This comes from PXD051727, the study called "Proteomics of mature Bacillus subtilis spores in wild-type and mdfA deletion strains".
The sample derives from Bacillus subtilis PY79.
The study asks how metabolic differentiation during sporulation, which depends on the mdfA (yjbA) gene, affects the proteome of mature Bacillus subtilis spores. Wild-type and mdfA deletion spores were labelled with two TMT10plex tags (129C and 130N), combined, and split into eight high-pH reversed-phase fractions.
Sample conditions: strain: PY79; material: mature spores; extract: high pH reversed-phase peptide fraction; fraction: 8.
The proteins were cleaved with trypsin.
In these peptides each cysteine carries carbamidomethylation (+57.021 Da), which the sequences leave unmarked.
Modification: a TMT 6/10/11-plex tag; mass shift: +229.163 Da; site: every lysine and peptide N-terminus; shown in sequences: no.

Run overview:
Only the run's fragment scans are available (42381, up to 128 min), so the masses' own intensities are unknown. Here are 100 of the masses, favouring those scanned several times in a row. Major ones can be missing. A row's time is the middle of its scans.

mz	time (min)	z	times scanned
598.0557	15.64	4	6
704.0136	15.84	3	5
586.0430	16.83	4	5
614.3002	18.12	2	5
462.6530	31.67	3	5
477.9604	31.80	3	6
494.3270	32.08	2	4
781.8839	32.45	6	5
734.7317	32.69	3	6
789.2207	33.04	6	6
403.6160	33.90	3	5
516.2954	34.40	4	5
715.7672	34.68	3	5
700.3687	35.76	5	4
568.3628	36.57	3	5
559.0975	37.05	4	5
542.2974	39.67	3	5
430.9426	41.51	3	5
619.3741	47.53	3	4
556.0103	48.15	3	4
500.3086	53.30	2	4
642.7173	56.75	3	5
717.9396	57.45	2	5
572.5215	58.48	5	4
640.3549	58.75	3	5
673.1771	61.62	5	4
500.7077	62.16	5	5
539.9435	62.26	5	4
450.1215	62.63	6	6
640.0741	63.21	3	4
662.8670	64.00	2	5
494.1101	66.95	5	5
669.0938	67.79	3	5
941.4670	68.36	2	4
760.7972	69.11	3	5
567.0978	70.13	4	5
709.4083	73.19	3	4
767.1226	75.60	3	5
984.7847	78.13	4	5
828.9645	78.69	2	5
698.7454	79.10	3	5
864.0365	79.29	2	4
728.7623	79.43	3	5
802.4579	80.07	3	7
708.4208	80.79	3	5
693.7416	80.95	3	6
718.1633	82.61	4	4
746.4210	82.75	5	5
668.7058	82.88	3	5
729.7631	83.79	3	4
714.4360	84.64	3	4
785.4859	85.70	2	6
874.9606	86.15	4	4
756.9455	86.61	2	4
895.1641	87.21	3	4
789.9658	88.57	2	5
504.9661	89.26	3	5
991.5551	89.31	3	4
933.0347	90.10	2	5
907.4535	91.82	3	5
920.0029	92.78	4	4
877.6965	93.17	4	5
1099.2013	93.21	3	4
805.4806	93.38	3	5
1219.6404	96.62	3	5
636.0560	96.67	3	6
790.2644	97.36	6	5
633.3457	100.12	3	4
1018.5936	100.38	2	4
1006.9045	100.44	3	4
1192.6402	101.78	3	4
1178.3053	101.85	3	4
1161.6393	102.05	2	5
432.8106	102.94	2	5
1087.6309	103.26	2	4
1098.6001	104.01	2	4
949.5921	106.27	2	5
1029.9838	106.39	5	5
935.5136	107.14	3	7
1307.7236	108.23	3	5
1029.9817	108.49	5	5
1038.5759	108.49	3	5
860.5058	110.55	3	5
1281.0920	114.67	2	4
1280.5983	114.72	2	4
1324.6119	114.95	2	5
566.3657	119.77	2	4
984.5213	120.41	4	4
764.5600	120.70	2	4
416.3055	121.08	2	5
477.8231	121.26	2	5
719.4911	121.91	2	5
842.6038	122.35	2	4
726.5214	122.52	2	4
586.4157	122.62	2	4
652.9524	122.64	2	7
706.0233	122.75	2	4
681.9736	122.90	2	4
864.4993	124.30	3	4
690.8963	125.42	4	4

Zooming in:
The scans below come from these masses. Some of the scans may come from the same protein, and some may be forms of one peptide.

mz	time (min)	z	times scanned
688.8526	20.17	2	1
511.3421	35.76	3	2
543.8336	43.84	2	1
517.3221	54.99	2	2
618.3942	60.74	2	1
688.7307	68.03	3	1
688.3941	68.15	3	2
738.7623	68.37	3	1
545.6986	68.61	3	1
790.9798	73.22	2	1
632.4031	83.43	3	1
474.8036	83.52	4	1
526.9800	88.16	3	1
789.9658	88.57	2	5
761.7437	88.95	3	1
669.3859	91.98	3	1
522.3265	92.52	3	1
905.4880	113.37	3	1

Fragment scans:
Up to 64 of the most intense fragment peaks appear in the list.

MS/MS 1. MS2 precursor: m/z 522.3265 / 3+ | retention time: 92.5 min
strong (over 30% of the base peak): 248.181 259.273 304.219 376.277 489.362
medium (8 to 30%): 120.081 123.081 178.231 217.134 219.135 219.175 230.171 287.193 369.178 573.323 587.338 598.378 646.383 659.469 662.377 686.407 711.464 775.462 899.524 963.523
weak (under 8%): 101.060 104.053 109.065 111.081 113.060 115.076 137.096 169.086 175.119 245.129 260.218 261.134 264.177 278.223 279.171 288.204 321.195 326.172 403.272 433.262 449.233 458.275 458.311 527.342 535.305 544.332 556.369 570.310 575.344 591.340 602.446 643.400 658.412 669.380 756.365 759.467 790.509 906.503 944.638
Best match: M[+15.9949]ITAIMGILK, 90%
From: Surfactin synthase subunit 1 (srfAA, P27206)
Marked peaks:
y1+ 376.277
y2+ 489.362
y3+ 602.446
y4+ 659.469
y5+ 790.509
b3+ 591.340
b4+ 662.377
b5+ 775.462
b6+ 906.503
b7+ 963.523
b3-CH4SO+ 527.342
b4-CH4SO+ 598.378
b5-CH4SO+ 711.464
b7-CH4SO+ 899.524
imm(M) 104.053
cleaved tag 230.171

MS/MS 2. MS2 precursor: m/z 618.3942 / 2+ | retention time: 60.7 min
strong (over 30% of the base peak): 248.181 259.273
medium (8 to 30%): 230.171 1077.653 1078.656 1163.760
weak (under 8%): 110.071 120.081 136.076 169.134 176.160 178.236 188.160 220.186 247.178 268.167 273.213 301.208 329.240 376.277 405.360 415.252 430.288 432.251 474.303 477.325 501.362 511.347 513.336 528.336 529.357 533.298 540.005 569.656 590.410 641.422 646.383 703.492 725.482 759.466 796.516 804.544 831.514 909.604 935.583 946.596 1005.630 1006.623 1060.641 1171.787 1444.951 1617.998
Best match: AMTLLTK, 90%
From: Surfactin synthase subunit 1 (srfAA, P27206)
Marked peaks:
y1+ 376.277
y2+ 477.325
y3+ 590.410
y4+ 703.492
y5+ 804.544
y6+ 935.583
b1+ 301.208
b2+ 432.251
b3+ 533.298
b4+ 646.383
b5+ 759.466
a1+ 273.213
cleaved tag 230.171

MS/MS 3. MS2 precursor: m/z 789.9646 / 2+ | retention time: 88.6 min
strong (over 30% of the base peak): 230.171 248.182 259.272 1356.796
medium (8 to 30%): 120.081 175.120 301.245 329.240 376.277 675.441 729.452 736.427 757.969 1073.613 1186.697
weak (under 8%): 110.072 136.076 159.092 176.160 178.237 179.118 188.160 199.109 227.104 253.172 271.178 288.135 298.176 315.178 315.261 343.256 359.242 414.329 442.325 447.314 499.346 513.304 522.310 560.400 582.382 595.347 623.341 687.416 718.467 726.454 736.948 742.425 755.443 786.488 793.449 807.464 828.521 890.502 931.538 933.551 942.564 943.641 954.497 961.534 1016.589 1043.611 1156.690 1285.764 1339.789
Best match: VIGM[+15.9949]FVNTLALR, 75%; VLGM[+15.9949]FVNTLALR, 15%
Leucine and isoleucine cannot be told apart here.
From: Surfactin synthase subunit 1 (srfAA, P27206) (or a close relative)
Marked peaks, assuming the first:
y1+ 175.120
y3+ 359.242
y6+ 687.416
y7+ 786.488
y8+ 933.551
b1+ 329.240
b2+ 442.325
b3+ 499.346
b5+ 793.449
y2-NH3+ 271.178
y9-CH4SO+ 1016.589
y10-CH4SO+ 1073.613
y11-CH4SO+ 1186.697
b4-CH4SO+ 582.382
b5-CH4SO+ 729.452
b6-CH4SO+ 828.521
b7-CH4SO+ 942.564
b8-CH4SO+ 1043.611
b9-CH4SO+ 1156.690
a1+ 301.245
a2+ 414.329
precursor-CH4SO++ 757.969
imm(F) 120.081
cleaved tag 230.171

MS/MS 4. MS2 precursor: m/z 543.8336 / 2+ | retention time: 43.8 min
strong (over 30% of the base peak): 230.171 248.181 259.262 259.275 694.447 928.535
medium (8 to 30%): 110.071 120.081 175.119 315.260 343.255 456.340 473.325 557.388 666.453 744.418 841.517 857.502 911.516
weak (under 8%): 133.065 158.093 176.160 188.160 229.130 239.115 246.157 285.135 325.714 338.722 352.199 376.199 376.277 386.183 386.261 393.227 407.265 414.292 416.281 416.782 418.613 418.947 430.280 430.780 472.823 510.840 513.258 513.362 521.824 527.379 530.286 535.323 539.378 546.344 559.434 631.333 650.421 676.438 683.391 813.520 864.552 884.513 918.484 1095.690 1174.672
Best match: LLTHFAR, 99%
From: Surfactin synthase subunit 1 (srfAA, P27206)
Marked peaks:
y1+ 175.119
y2+ 246.157
y3+ 393.227
y4+ 530.286
y5+ 631.333
y6+ 744.418
b1+ 343.255
b2+ 456.340
b3+ 557.388
b4+ 694.447
b5+ 841.517
y1-NH3+ 158.093
y2-NH3+ 229.130
y3-NH3+ 376.199
y4-NH3+ 513.258
b3-H2O+ 539.378
b4-H2O+ 676.438
b4-H2O++ 338.722
a1+ 315.260
a4+ 666.453
a5+ 813.520
precursor-NH3++ 535.323
internal-LTH 352.199
internal-THF 386.183
imm(H) 110.071
imm(F) 120.081
cleaved tag 230.171

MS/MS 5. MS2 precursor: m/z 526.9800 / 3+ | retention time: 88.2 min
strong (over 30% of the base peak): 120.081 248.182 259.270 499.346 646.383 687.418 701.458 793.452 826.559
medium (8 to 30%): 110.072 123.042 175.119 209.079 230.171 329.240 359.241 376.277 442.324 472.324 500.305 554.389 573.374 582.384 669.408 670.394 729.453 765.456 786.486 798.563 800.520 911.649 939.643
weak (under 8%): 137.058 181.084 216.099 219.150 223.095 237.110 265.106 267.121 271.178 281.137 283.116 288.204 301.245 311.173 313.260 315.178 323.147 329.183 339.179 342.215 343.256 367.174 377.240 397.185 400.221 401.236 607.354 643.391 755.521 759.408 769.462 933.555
Best match: VIGM[+15.9949]FVNTLALR, 85%; VLGM[+15.9949]FVNTLALR, 15%
Leucine and isoleucine cannot be told apart here.
From: Surfactin synthase subunit 1 (srfAA, P27206) (or a close relative)
Marked peaks, assuming the first:
y1+ 175.119
y2+ 288.204
y3+ 359.241
y4+ 472.324
y5+ 573.374
y6+ 687.418
y7+ 786.486
y8+ 933.555
b1+ 329.240
b2+ 442.324
b3+ 499.346
b4+ 646.383
b5+ 793.452
y2-NH3+ 271.178
y3-NH3+ 342.215
y6-H2O+ 669.408
y6-NH3+ 670.394
y7-NH3+ 769.462
b4-CH4SO+ 582.384
b5-CH4SO+ 729.453
a1+ 301.245
a5+ 765.456
internal-NT 216.099
internal-NTL-H2O 311.173
internal-NTL 329.183
internal-NTLA 400.221
imm(F) 120.081
cleaved tag 230.171

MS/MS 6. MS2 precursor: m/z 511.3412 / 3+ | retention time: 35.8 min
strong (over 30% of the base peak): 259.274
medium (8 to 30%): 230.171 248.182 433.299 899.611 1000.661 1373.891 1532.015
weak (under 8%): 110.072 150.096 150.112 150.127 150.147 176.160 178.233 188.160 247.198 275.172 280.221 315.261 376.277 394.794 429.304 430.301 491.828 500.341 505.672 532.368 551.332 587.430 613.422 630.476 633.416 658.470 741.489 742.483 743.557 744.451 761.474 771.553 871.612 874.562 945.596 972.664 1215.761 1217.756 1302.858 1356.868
Best match: KALQTVGK, 99%
From: Surfactin synthase subunit 1 (srfAA, P27206)
Marked peaks:
y1+ 376.277
y2+ 433.299
y3+ 532.368
y4+ 633.416
y5+ 761.474
y6+ 874.562
y7+ 945.596
b1+ 587.430
b2+ 658.470
b3+ 771.553
b4+ 899.611
b5+ 1000.661
y5-NH3+ 744.451
b5-H2O++ 491.828
a2+ 630.476
a3+ 743.557
a4+ 871.612
a5+ 972.664
precursor-NH3+++ 505.672
precursor+ 1532.015
cleaved tag 230.171

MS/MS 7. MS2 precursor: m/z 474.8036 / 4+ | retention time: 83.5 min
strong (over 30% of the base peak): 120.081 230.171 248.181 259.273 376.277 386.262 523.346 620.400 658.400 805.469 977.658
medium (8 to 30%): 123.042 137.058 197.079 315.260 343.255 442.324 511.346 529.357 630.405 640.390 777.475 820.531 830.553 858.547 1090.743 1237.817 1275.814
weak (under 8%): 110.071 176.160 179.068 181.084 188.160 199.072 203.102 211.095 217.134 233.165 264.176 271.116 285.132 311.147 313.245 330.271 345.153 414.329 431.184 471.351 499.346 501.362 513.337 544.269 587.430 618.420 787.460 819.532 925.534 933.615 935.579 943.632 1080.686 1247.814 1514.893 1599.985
Best match: IVSEFIKPFK with an M+1 precursor, 99%
From: Surfactin synthase subunit 1 (srfAA, P27206)
Marked peaks:
y1+ 376.277
y2+ 523.346
y3+ 620.400
y4+ 977.658
y5+ 1090.743
y6+ 1237.817
b1+ 343.255
b2+ 442.324
b3+ 529.357
b4+ 658.400
b5+ 805.469
b7+ 1275.814
b3-H2O+ 511.346
b4-H2O+ 640.390
b5-H2O+ 787.460
a1+ 315.260
a2+ 414.329
a3+ 501.362
a4+ 630.405
a5+ 777.475
a7+ 1247.814
internal-IK 471.351
internal-FIK 618.420
imm(F) 120.081
cleaved tag 230.171

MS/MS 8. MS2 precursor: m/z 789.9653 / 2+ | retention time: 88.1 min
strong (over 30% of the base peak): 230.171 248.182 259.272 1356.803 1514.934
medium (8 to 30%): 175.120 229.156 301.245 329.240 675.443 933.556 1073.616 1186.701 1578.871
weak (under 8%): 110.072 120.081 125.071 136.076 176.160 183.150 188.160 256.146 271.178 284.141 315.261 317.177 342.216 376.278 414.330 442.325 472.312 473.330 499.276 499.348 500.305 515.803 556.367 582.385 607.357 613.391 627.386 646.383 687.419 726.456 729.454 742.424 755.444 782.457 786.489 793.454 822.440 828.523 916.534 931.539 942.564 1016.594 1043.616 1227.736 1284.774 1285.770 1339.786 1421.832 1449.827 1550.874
Same neutral mass as scan 5, at another charge and at about the same time. The peaks in common include that scan's b2+, b3+, b4+, b5+, y1+, y6+, y7+ and y8+.
Best match: VIGM[+15.9949]FVNTLALR, 85%; VLGM[+15.9949]FVNTLALR, 15%
Leucine and isoleucine cannot be told apart here.
From: Surfactin synthase subunit 1 (srfAA, P27206) (or a close relative)
Marked peaks, assuming the first:
y1+ 175.120
y6+ 687.419
y7+ 786.489
y8+ 933.556
b1+ 329.240
b2+ 442.325
b3+ 499.348
b4+ 646.383
b5+ 793.454
y2-NH3+ 271.178
y3-NH3+ 342.216
y8-NH3+ 916.534
y9-CH4SO+ 1016.594
y10-CH4SO+ 1073.616
y11-CH4SO+ 1186.701
b4-CH4SO+ 582.385
b5-CH4SO+ 729.454
b6-CH4SO+ 828.523
b7-CH4SO+ 942.564
b8-CH4SO+ 1043.616
b10-CH4SO+ 1227.736
a1+ 301.245
a2+ 414.330
imm(F) 120.081
cleaved tag 230.171

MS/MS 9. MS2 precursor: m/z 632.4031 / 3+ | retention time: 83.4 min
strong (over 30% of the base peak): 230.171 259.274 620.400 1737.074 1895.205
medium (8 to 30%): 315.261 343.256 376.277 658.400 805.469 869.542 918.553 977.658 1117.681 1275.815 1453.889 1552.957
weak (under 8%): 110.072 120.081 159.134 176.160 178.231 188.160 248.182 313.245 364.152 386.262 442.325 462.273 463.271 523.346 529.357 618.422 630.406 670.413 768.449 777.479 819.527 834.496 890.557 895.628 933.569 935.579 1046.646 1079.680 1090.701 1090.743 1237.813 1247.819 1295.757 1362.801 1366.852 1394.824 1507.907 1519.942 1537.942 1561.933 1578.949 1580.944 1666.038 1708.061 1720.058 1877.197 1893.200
Best match: IVSEFIKPFK, 99%
From: Surfactin synthase subunit 1 (srfAA, P27206)
Marked peaks:
y1+ 376.277
y2+ 523.346
y3+ 620.400
y4+ 977.658
y5+ 1090.743
y6+ 1237.813
y7+ 1366.852
y8+ 1453.889
y9+ 1552.957
b1+ 343.256
b2+ 442.325
b3+ 529.357
b4+ 658.400
b5+ 805.469
b6+ 918.553
b7+ 1275.815
b9+ 1519.942
a1+ 315.261
a4+ 630.406
a5+ 777.479
a6+ 890.557
a7+ 1247.819
precursor+ 1895.205
internal-SEF 364.152
internal-FIK 618.422
imm(F) 120.081
cleaved tag 230.171

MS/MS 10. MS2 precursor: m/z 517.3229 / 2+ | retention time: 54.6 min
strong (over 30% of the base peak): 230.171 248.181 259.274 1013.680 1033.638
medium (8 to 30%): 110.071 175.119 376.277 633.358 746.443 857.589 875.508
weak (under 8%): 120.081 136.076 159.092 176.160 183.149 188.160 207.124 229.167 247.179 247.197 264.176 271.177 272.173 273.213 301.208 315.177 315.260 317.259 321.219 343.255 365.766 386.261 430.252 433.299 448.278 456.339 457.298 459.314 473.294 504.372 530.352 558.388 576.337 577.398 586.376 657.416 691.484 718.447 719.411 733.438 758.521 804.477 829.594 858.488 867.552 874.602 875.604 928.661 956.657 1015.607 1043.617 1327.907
Best match: AFQGLIR, 85%
From: Surfactin synthase subunit 1 (srfAA, P27206) (or a close relative)
Marked peaks:
y1+ 175.119
y6+ 733.438
b1+ 301.208
b2+ 448.278
b3+ 576.337
b4+ 633.358
b5+ 746.443
y2-NH3+ 271.177
a1+ 273.213
a5+ 718.447
precursor+ 1033.638
imm(F) 120.081
cleaved tag 230.171

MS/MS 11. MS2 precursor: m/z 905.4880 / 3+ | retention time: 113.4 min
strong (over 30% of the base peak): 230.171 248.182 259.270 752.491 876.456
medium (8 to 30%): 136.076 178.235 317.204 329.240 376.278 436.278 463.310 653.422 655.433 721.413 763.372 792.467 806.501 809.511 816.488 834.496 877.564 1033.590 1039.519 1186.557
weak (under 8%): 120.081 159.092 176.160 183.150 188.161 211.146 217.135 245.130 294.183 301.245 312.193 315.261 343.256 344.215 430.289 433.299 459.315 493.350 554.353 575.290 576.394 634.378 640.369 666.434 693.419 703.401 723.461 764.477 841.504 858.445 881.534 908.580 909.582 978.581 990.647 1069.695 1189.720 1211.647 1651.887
Best match: ETDSTLYM[+15.9949]VLLASYSAFLSK with an M+1 precursor, 99%
From: Surfactin synthase subunit 1 (srfAA, P27206)
Marked peaks:
y1+ 376.278
y2+ 463.310
y3+ 576.394
y4+ 723.461
y6+ 881.534
b3+ 575.290
b5+ 763.372
b6+ 876.456
b7+ 1039.519
b8+ 1186.557
b6-H2O+ 858.445
imm(F) 120.081
imm(Y) 136.076
cleaved tag 230.171

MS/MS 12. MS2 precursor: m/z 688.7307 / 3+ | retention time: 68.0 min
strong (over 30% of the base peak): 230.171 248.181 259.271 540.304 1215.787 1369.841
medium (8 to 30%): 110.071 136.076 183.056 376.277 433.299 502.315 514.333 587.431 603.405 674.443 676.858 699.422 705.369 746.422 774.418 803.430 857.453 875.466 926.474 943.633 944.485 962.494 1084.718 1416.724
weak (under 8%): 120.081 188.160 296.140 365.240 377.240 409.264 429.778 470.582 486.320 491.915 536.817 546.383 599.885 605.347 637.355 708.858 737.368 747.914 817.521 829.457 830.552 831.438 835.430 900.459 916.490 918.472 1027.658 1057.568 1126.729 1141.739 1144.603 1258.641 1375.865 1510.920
Best match: FYPHTSISNLAGIGK with an M+1 precursor, 99%
From: Surfactin synthase subunit 1 (srfAA, P27206)
Marked peaks:
y1+ 376.277
y2+ 433.299
y3+ 546.383
y4+ 603.405
y5+ 674.443
b1+ 377.240
b2+ 540.304
b3+ 637.355
b4+ 774.418
b5+ 875.466
b6+ 962.494
b5-H2O+ 857.453
b6-H2O+ 944.485
b7-H2O+ 1057.568
b8-H2O+ 1144.603
b9-H2O+ 1258.641
a4+ 746.422
imm(H) 110.071
imm(F) 120.081
imm(Y) 136.076
cleaved tag 230.171

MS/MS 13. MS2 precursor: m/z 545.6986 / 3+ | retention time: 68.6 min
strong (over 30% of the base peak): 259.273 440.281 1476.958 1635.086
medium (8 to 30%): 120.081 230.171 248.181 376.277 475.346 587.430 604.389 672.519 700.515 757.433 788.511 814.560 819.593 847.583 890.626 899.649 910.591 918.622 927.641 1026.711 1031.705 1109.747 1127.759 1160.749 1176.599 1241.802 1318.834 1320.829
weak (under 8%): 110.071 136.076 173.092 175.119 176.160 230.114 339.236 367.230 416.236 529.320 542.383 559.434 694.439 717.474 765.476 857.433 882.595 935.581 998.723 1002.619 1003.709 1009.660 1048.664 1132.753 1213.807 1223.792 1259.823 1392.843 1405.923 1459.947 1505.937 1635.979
Best match: KLFALEVK, 99%
From: Surfactin synthase subunit 1 (srfAA, P27206)
Marked peaks:
y1+ 376.277
y2+ 475.346
y3+ 604.389
y4+ 717.474
y5+ 788.511
y6+ 935.581
y7+ 1048.664
b1+ 587.430
b2+ 700.515
b3+ 847.583
b4+ 918.622
b5+ 1031.705
b6+ 1160.749
b7+ 1259.823
b7-H2O+ 1241.802
a1+ 559.434
a2+ 672.519
a3+ 819.593
a4+ 890.626
a5+ 1003.709
a6+ 1132.753
precursor+ 1635.086
imm(F) 120.081
cleaved tag 230.171

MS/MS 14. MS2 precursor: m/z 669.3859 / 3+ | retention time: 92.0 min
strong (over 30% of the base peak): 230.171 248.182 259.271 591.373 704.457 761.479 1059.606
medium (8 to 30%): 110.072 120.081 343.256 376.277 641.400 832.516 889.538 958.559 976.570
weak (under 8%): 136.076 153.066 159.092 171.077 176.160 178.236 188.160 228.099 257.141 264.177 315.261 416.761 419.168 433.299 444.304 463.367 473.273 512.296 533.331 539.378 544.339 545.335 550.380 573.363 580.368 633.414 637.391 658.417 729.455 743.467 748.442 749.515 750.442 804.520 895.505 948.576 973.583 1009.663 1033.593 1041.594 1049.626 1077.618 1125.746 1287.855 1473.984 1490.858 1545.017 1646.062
Best match: MALLAPFHFDASVK with an M+1 precursor, 90%
From: Surfactin synthase subunit 1 (srfAA, P27206)
Marked peaks:
y1+ 376.277
y4+ 633.414
y5+ 748.442
y6+ 895.505
b3+ 545.335
b4+ 658.417
b5+ 729.455
b7+ 973.583
imm(H) 110.072
imm(F) 120.081
cleaved tag 230.171

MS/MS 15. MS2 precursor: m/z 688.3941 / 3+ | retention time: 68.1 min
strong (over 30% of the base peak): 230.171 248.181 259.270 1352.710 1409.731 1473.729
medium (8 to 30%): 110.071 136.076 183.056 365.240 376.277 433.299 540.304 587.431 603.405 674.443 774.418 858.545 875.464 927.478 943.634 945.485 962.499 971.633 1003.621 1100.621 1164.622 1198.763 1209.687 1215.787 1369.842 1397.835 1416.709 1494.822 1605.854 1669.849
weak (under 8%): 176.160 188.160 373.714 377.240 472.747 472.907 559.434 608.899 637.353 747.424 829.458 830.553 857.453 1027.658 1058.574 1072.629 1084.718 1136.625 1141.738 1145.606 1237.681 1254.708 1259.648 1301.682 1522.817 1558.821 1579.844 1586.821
Best match: FYPHTSISNLAGIGK, 99%
From: Surfactin synthase subunit 1 (srfAA, P27206)
Marked peaks:
y1+ 376.277
y2+ 433.299
y4+ 603.405
y5+ 674.443
b1+ 377.240
b2+ 540.304
b3+ 637.353
b4+ 774.418
b5+ 875.464
b6+ 962.499
b5-H2O+ 857.453
b6-H2O++ 472.747
imm(H) 110.071
imm(Y) 136.076
cleaved tag 230.171

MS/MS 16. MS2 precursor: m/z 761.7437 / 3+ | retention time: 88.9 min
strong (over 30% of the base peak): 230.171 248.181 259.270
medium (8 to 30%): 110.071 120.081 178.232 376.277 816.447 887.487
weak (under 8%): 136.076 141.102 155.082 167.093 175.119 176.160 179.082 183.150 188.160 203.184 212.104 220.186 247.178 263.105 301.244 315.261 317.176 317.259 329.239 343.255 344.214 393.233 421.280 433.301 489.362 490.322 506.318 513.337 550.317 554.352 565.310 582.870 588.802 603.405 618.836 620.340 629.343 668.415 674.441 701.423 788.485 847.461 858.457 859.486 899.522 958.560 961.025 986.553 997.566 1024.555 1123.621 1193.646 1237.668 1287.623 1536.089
Best match: NPLFDAVFSM[+15.9949]QNANIK, 99%
From: Surfactin synthase subunit 1 (srfAA, P27206)
Marked peaks:
y1+ 376.277
y2+ 489.362
y3+ 603.405
y4+ 674.441
y5+ 788.485
b1+ 344.214
b3+ 554.352
b4+ 701.423
b5+ 816.447
b6+ 887.487
b7+ 986.553
y6-NH3+ 899.522
a6+ 859.486
a7+ 958.560
imm(F) 120.081
cleaved tag 230.171

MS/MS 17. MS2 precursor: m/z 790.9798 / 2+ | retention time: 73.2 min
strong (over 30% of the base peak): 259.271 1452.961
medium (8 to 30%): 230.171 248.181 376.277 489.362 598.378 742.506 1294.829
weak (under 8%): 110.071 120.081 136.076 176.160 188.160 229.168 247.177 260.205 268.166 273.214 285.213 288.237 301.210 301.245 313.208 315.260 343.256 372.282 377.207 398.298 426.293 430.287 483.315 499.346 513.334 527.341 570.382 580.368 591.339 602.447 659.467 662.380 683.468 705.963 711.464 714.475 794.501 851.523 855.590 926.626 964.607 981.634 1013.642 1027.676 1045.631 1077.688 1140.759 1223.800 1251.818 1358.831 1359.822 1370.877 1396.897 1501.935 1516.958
Relative to scan 1, this peptide measures about 15.99 Da heavier. The peaks in common include scan 1's b3+, b4+, y1+, y2+, y3+ and y4+.
Best match: M[+15.9949]ITAIM[+15.9949]GILK, 90%
From: Surfactin synthase subunit 1 (srfAA, P27206)
Marked peaks:
y1+ 376.277
y2+ 489.362
y3+ 602.447
y4+ 659.467
b1+ 377.207
b3+ 591.339
b4+ 662.380
y5-CH4SO+ 742.506
y6-CH4SO+ 855.590
y7-CH4SO+ 926.626
y8-CH4SO+ 1027.676
y9-CH4SO+ 1140.759
b2-CH4SO+ 426.293
b3-CH4SO+ 527.341
b4-CH4SO+ 598.378
b5-CH4SO+ 711.464
cleaved tag 230.171

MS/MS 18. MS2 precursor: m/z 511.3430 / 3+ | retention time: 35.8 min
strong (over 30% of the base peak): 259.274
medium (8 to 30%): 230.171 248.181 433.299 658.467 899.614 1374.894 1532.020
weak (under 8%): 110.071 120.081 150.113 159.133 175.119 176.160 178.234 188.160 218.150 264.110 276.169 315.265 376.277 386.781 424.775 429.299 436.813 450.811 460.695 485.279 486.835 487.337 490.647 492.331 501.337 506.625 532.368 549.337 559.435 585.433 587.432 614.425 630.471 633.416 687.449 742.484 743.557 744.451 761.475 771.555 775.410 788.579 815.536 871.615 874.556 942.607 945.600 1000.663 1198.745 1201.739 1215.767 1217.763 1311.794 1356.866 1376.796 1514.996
The same precursor as scan 6 and at about the same time. Recurring here: scan 6's b5+, y1+, y2+, y3+, y4+, y5+, y6+ and y7+.
Best match: KALQTVGK, 99%
From: Surfactin synthase subunit 1 (srfAA, P27206)
Marked peaks:
y1+ 376.277
y2+ 433.299
y3+ 532.368
y4+ 633.416
y5+ 761.475
y6+ 874.556
y7+ 945.600
b1+ 587.432
b2+ 658.467
b3+ 771.555
b4+ 899.614
b5+ 1000.663
y5-NH3+ 744.451
a1+ 559.435
a2+ 630.471
a3+ 743.557
a4+ 871.615
precursor+ 1532.020
cleaved tag 230.171

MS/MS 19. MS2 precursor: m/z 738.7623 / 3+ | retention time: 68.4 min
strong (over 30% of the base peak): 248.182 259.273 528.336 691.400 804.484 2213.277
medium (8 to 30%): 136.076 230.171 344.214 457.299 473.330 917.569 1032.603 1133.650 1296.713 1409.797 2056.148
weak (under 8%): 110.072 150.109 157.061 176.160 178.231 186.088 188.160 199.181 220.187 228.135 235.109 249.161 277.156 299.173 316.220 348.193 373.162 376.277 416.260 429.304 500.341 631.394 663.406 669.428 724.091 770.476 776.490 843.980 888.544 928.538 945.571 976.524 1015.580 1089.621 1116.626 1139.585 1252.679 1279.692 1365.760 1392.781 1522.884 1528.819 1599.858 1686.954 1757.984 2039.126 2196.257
Best match: NLAYIIYTSGTTGRPK with an M+1 precursor, 99%
From: Surfactin synthase subunit 1 (srfAA, P27206)
Marked peaks:
y1+ 376.277
y2+ 473.330
y6+ 888.544
y7+ 945.571
y8+ 1032.603
y9+ 1133.650
y10+ 1296.713
y11+ 1409.797
y12+ 1522.884
b1+ 344.214
b2+ 457.299
b3+ 528.336
b4+ 691.400
b5+ 804.484
b6+ 917.569
y4-NH3+ 669.428
y5-NH3+ 770.476
y7-NH3+ 928.538
y8-NH3+ 1015.580
y9-NH3+ 1116.626
y10-NH3+ 1279.692
y11-NH3+ 1392.781
a1+ 316.220
a2+ 429.304
a3+ 500.341
a4+ 663.406
a5+ 776.490
precursor+ 2213.277
internal-AY 235.109
internal-YI-CO 249.161
internal-YI 277.156
internal-LAY 348.193
imm(Y) 136.076
cleaved tag 230.171

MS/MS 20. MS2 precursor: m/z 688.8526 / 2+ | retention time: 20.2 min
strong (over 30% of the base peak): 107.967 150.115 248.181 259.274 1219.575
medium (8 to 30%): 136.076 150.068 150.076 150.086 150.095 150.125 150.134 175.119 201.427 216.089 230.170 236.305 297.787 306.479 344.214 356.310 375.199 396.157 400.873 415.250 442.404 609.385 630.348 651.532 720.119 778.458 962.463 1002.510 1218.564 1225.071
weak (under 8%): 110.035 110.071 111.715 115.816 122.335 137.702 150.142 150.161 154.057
Best match: NASAGGSLDAER, 90%
From: Surfactin synthase subunit 1 (srfAA, P27206)
Marked peaks:
y1+ 175.119
y3+ 375.199
y10+ 962.463
b1+ 344.214
b2+ 415.250
b5+ 630.348
b9+ 1002.510
cleaved tag 230.170

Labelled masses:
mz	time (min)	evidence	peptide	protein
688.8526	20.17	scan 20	NASAGGSLDAER	srfAA
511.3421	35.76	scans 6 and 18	KALQTVGK	srfAA
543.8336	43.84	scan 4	LLTHFAR	srfAA
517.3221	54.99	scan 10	AFQGLIR	srfAA (or a close relative)
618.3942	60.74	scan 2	AMTLLTK	srfAA
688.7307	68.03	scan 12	FYPHTSISNLAGIGK with an M+1 precursor	srfAA
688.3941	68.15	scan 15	FYPHTSISNLAGIGK	srfAA
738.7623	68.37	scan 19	NLAYIIYTSGTTGRPK with an M+1 precursor	srfAA
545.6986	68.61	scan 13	KLFALEVK	srfAA
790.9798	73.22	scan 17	M[+15.9949]ITAIM[+15.9949]GILK	srfAA
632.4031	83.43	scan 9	IVSEFIKPFK	srfAA
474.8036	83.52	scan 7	IVSEFIKPFK with an M+1 precursor	srfAA
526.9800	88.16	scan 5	VIGM[+15.9949]FVNTLALR	srfAA (or a close relative)
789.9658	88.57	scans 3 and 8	VIGM[+15.9949]FVNTLALR	srfAA (or a close relative)
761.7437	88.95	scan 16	NPLFDAVFSM[+15.9949]QNANIK	srfAA
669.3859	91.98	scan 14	MALLAPFHFDASVK with an M+1 precursor	srfAA
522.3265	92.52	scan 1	M[+15.9949]ITAIMGILK	srfAA
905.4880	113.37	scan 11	ETDSTLYM[+15.9949]VLLASYSAFLSK with an M+1 precursor	srfAA

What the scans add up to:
- Scans 1, 2, 3, 4, 5, 6, 7, 8, 9, 10, 11, 12, 13, 14, 15, 16, 17, 18, 19 and 20: 14 peptides of Surfactin synthase subunit 1 (srfAA, P27206). These scans cover residues 21-35, 215-226, 524-533, 600-615, 645-658, 955-962, 1009-1015, 1104-1110, 1457-1463, 1780-1787, 2190-2199, 2328-2347, 2371-2382 and 2429-2444 of its 3587 residues. 2 of the peptides could also come from a close relative.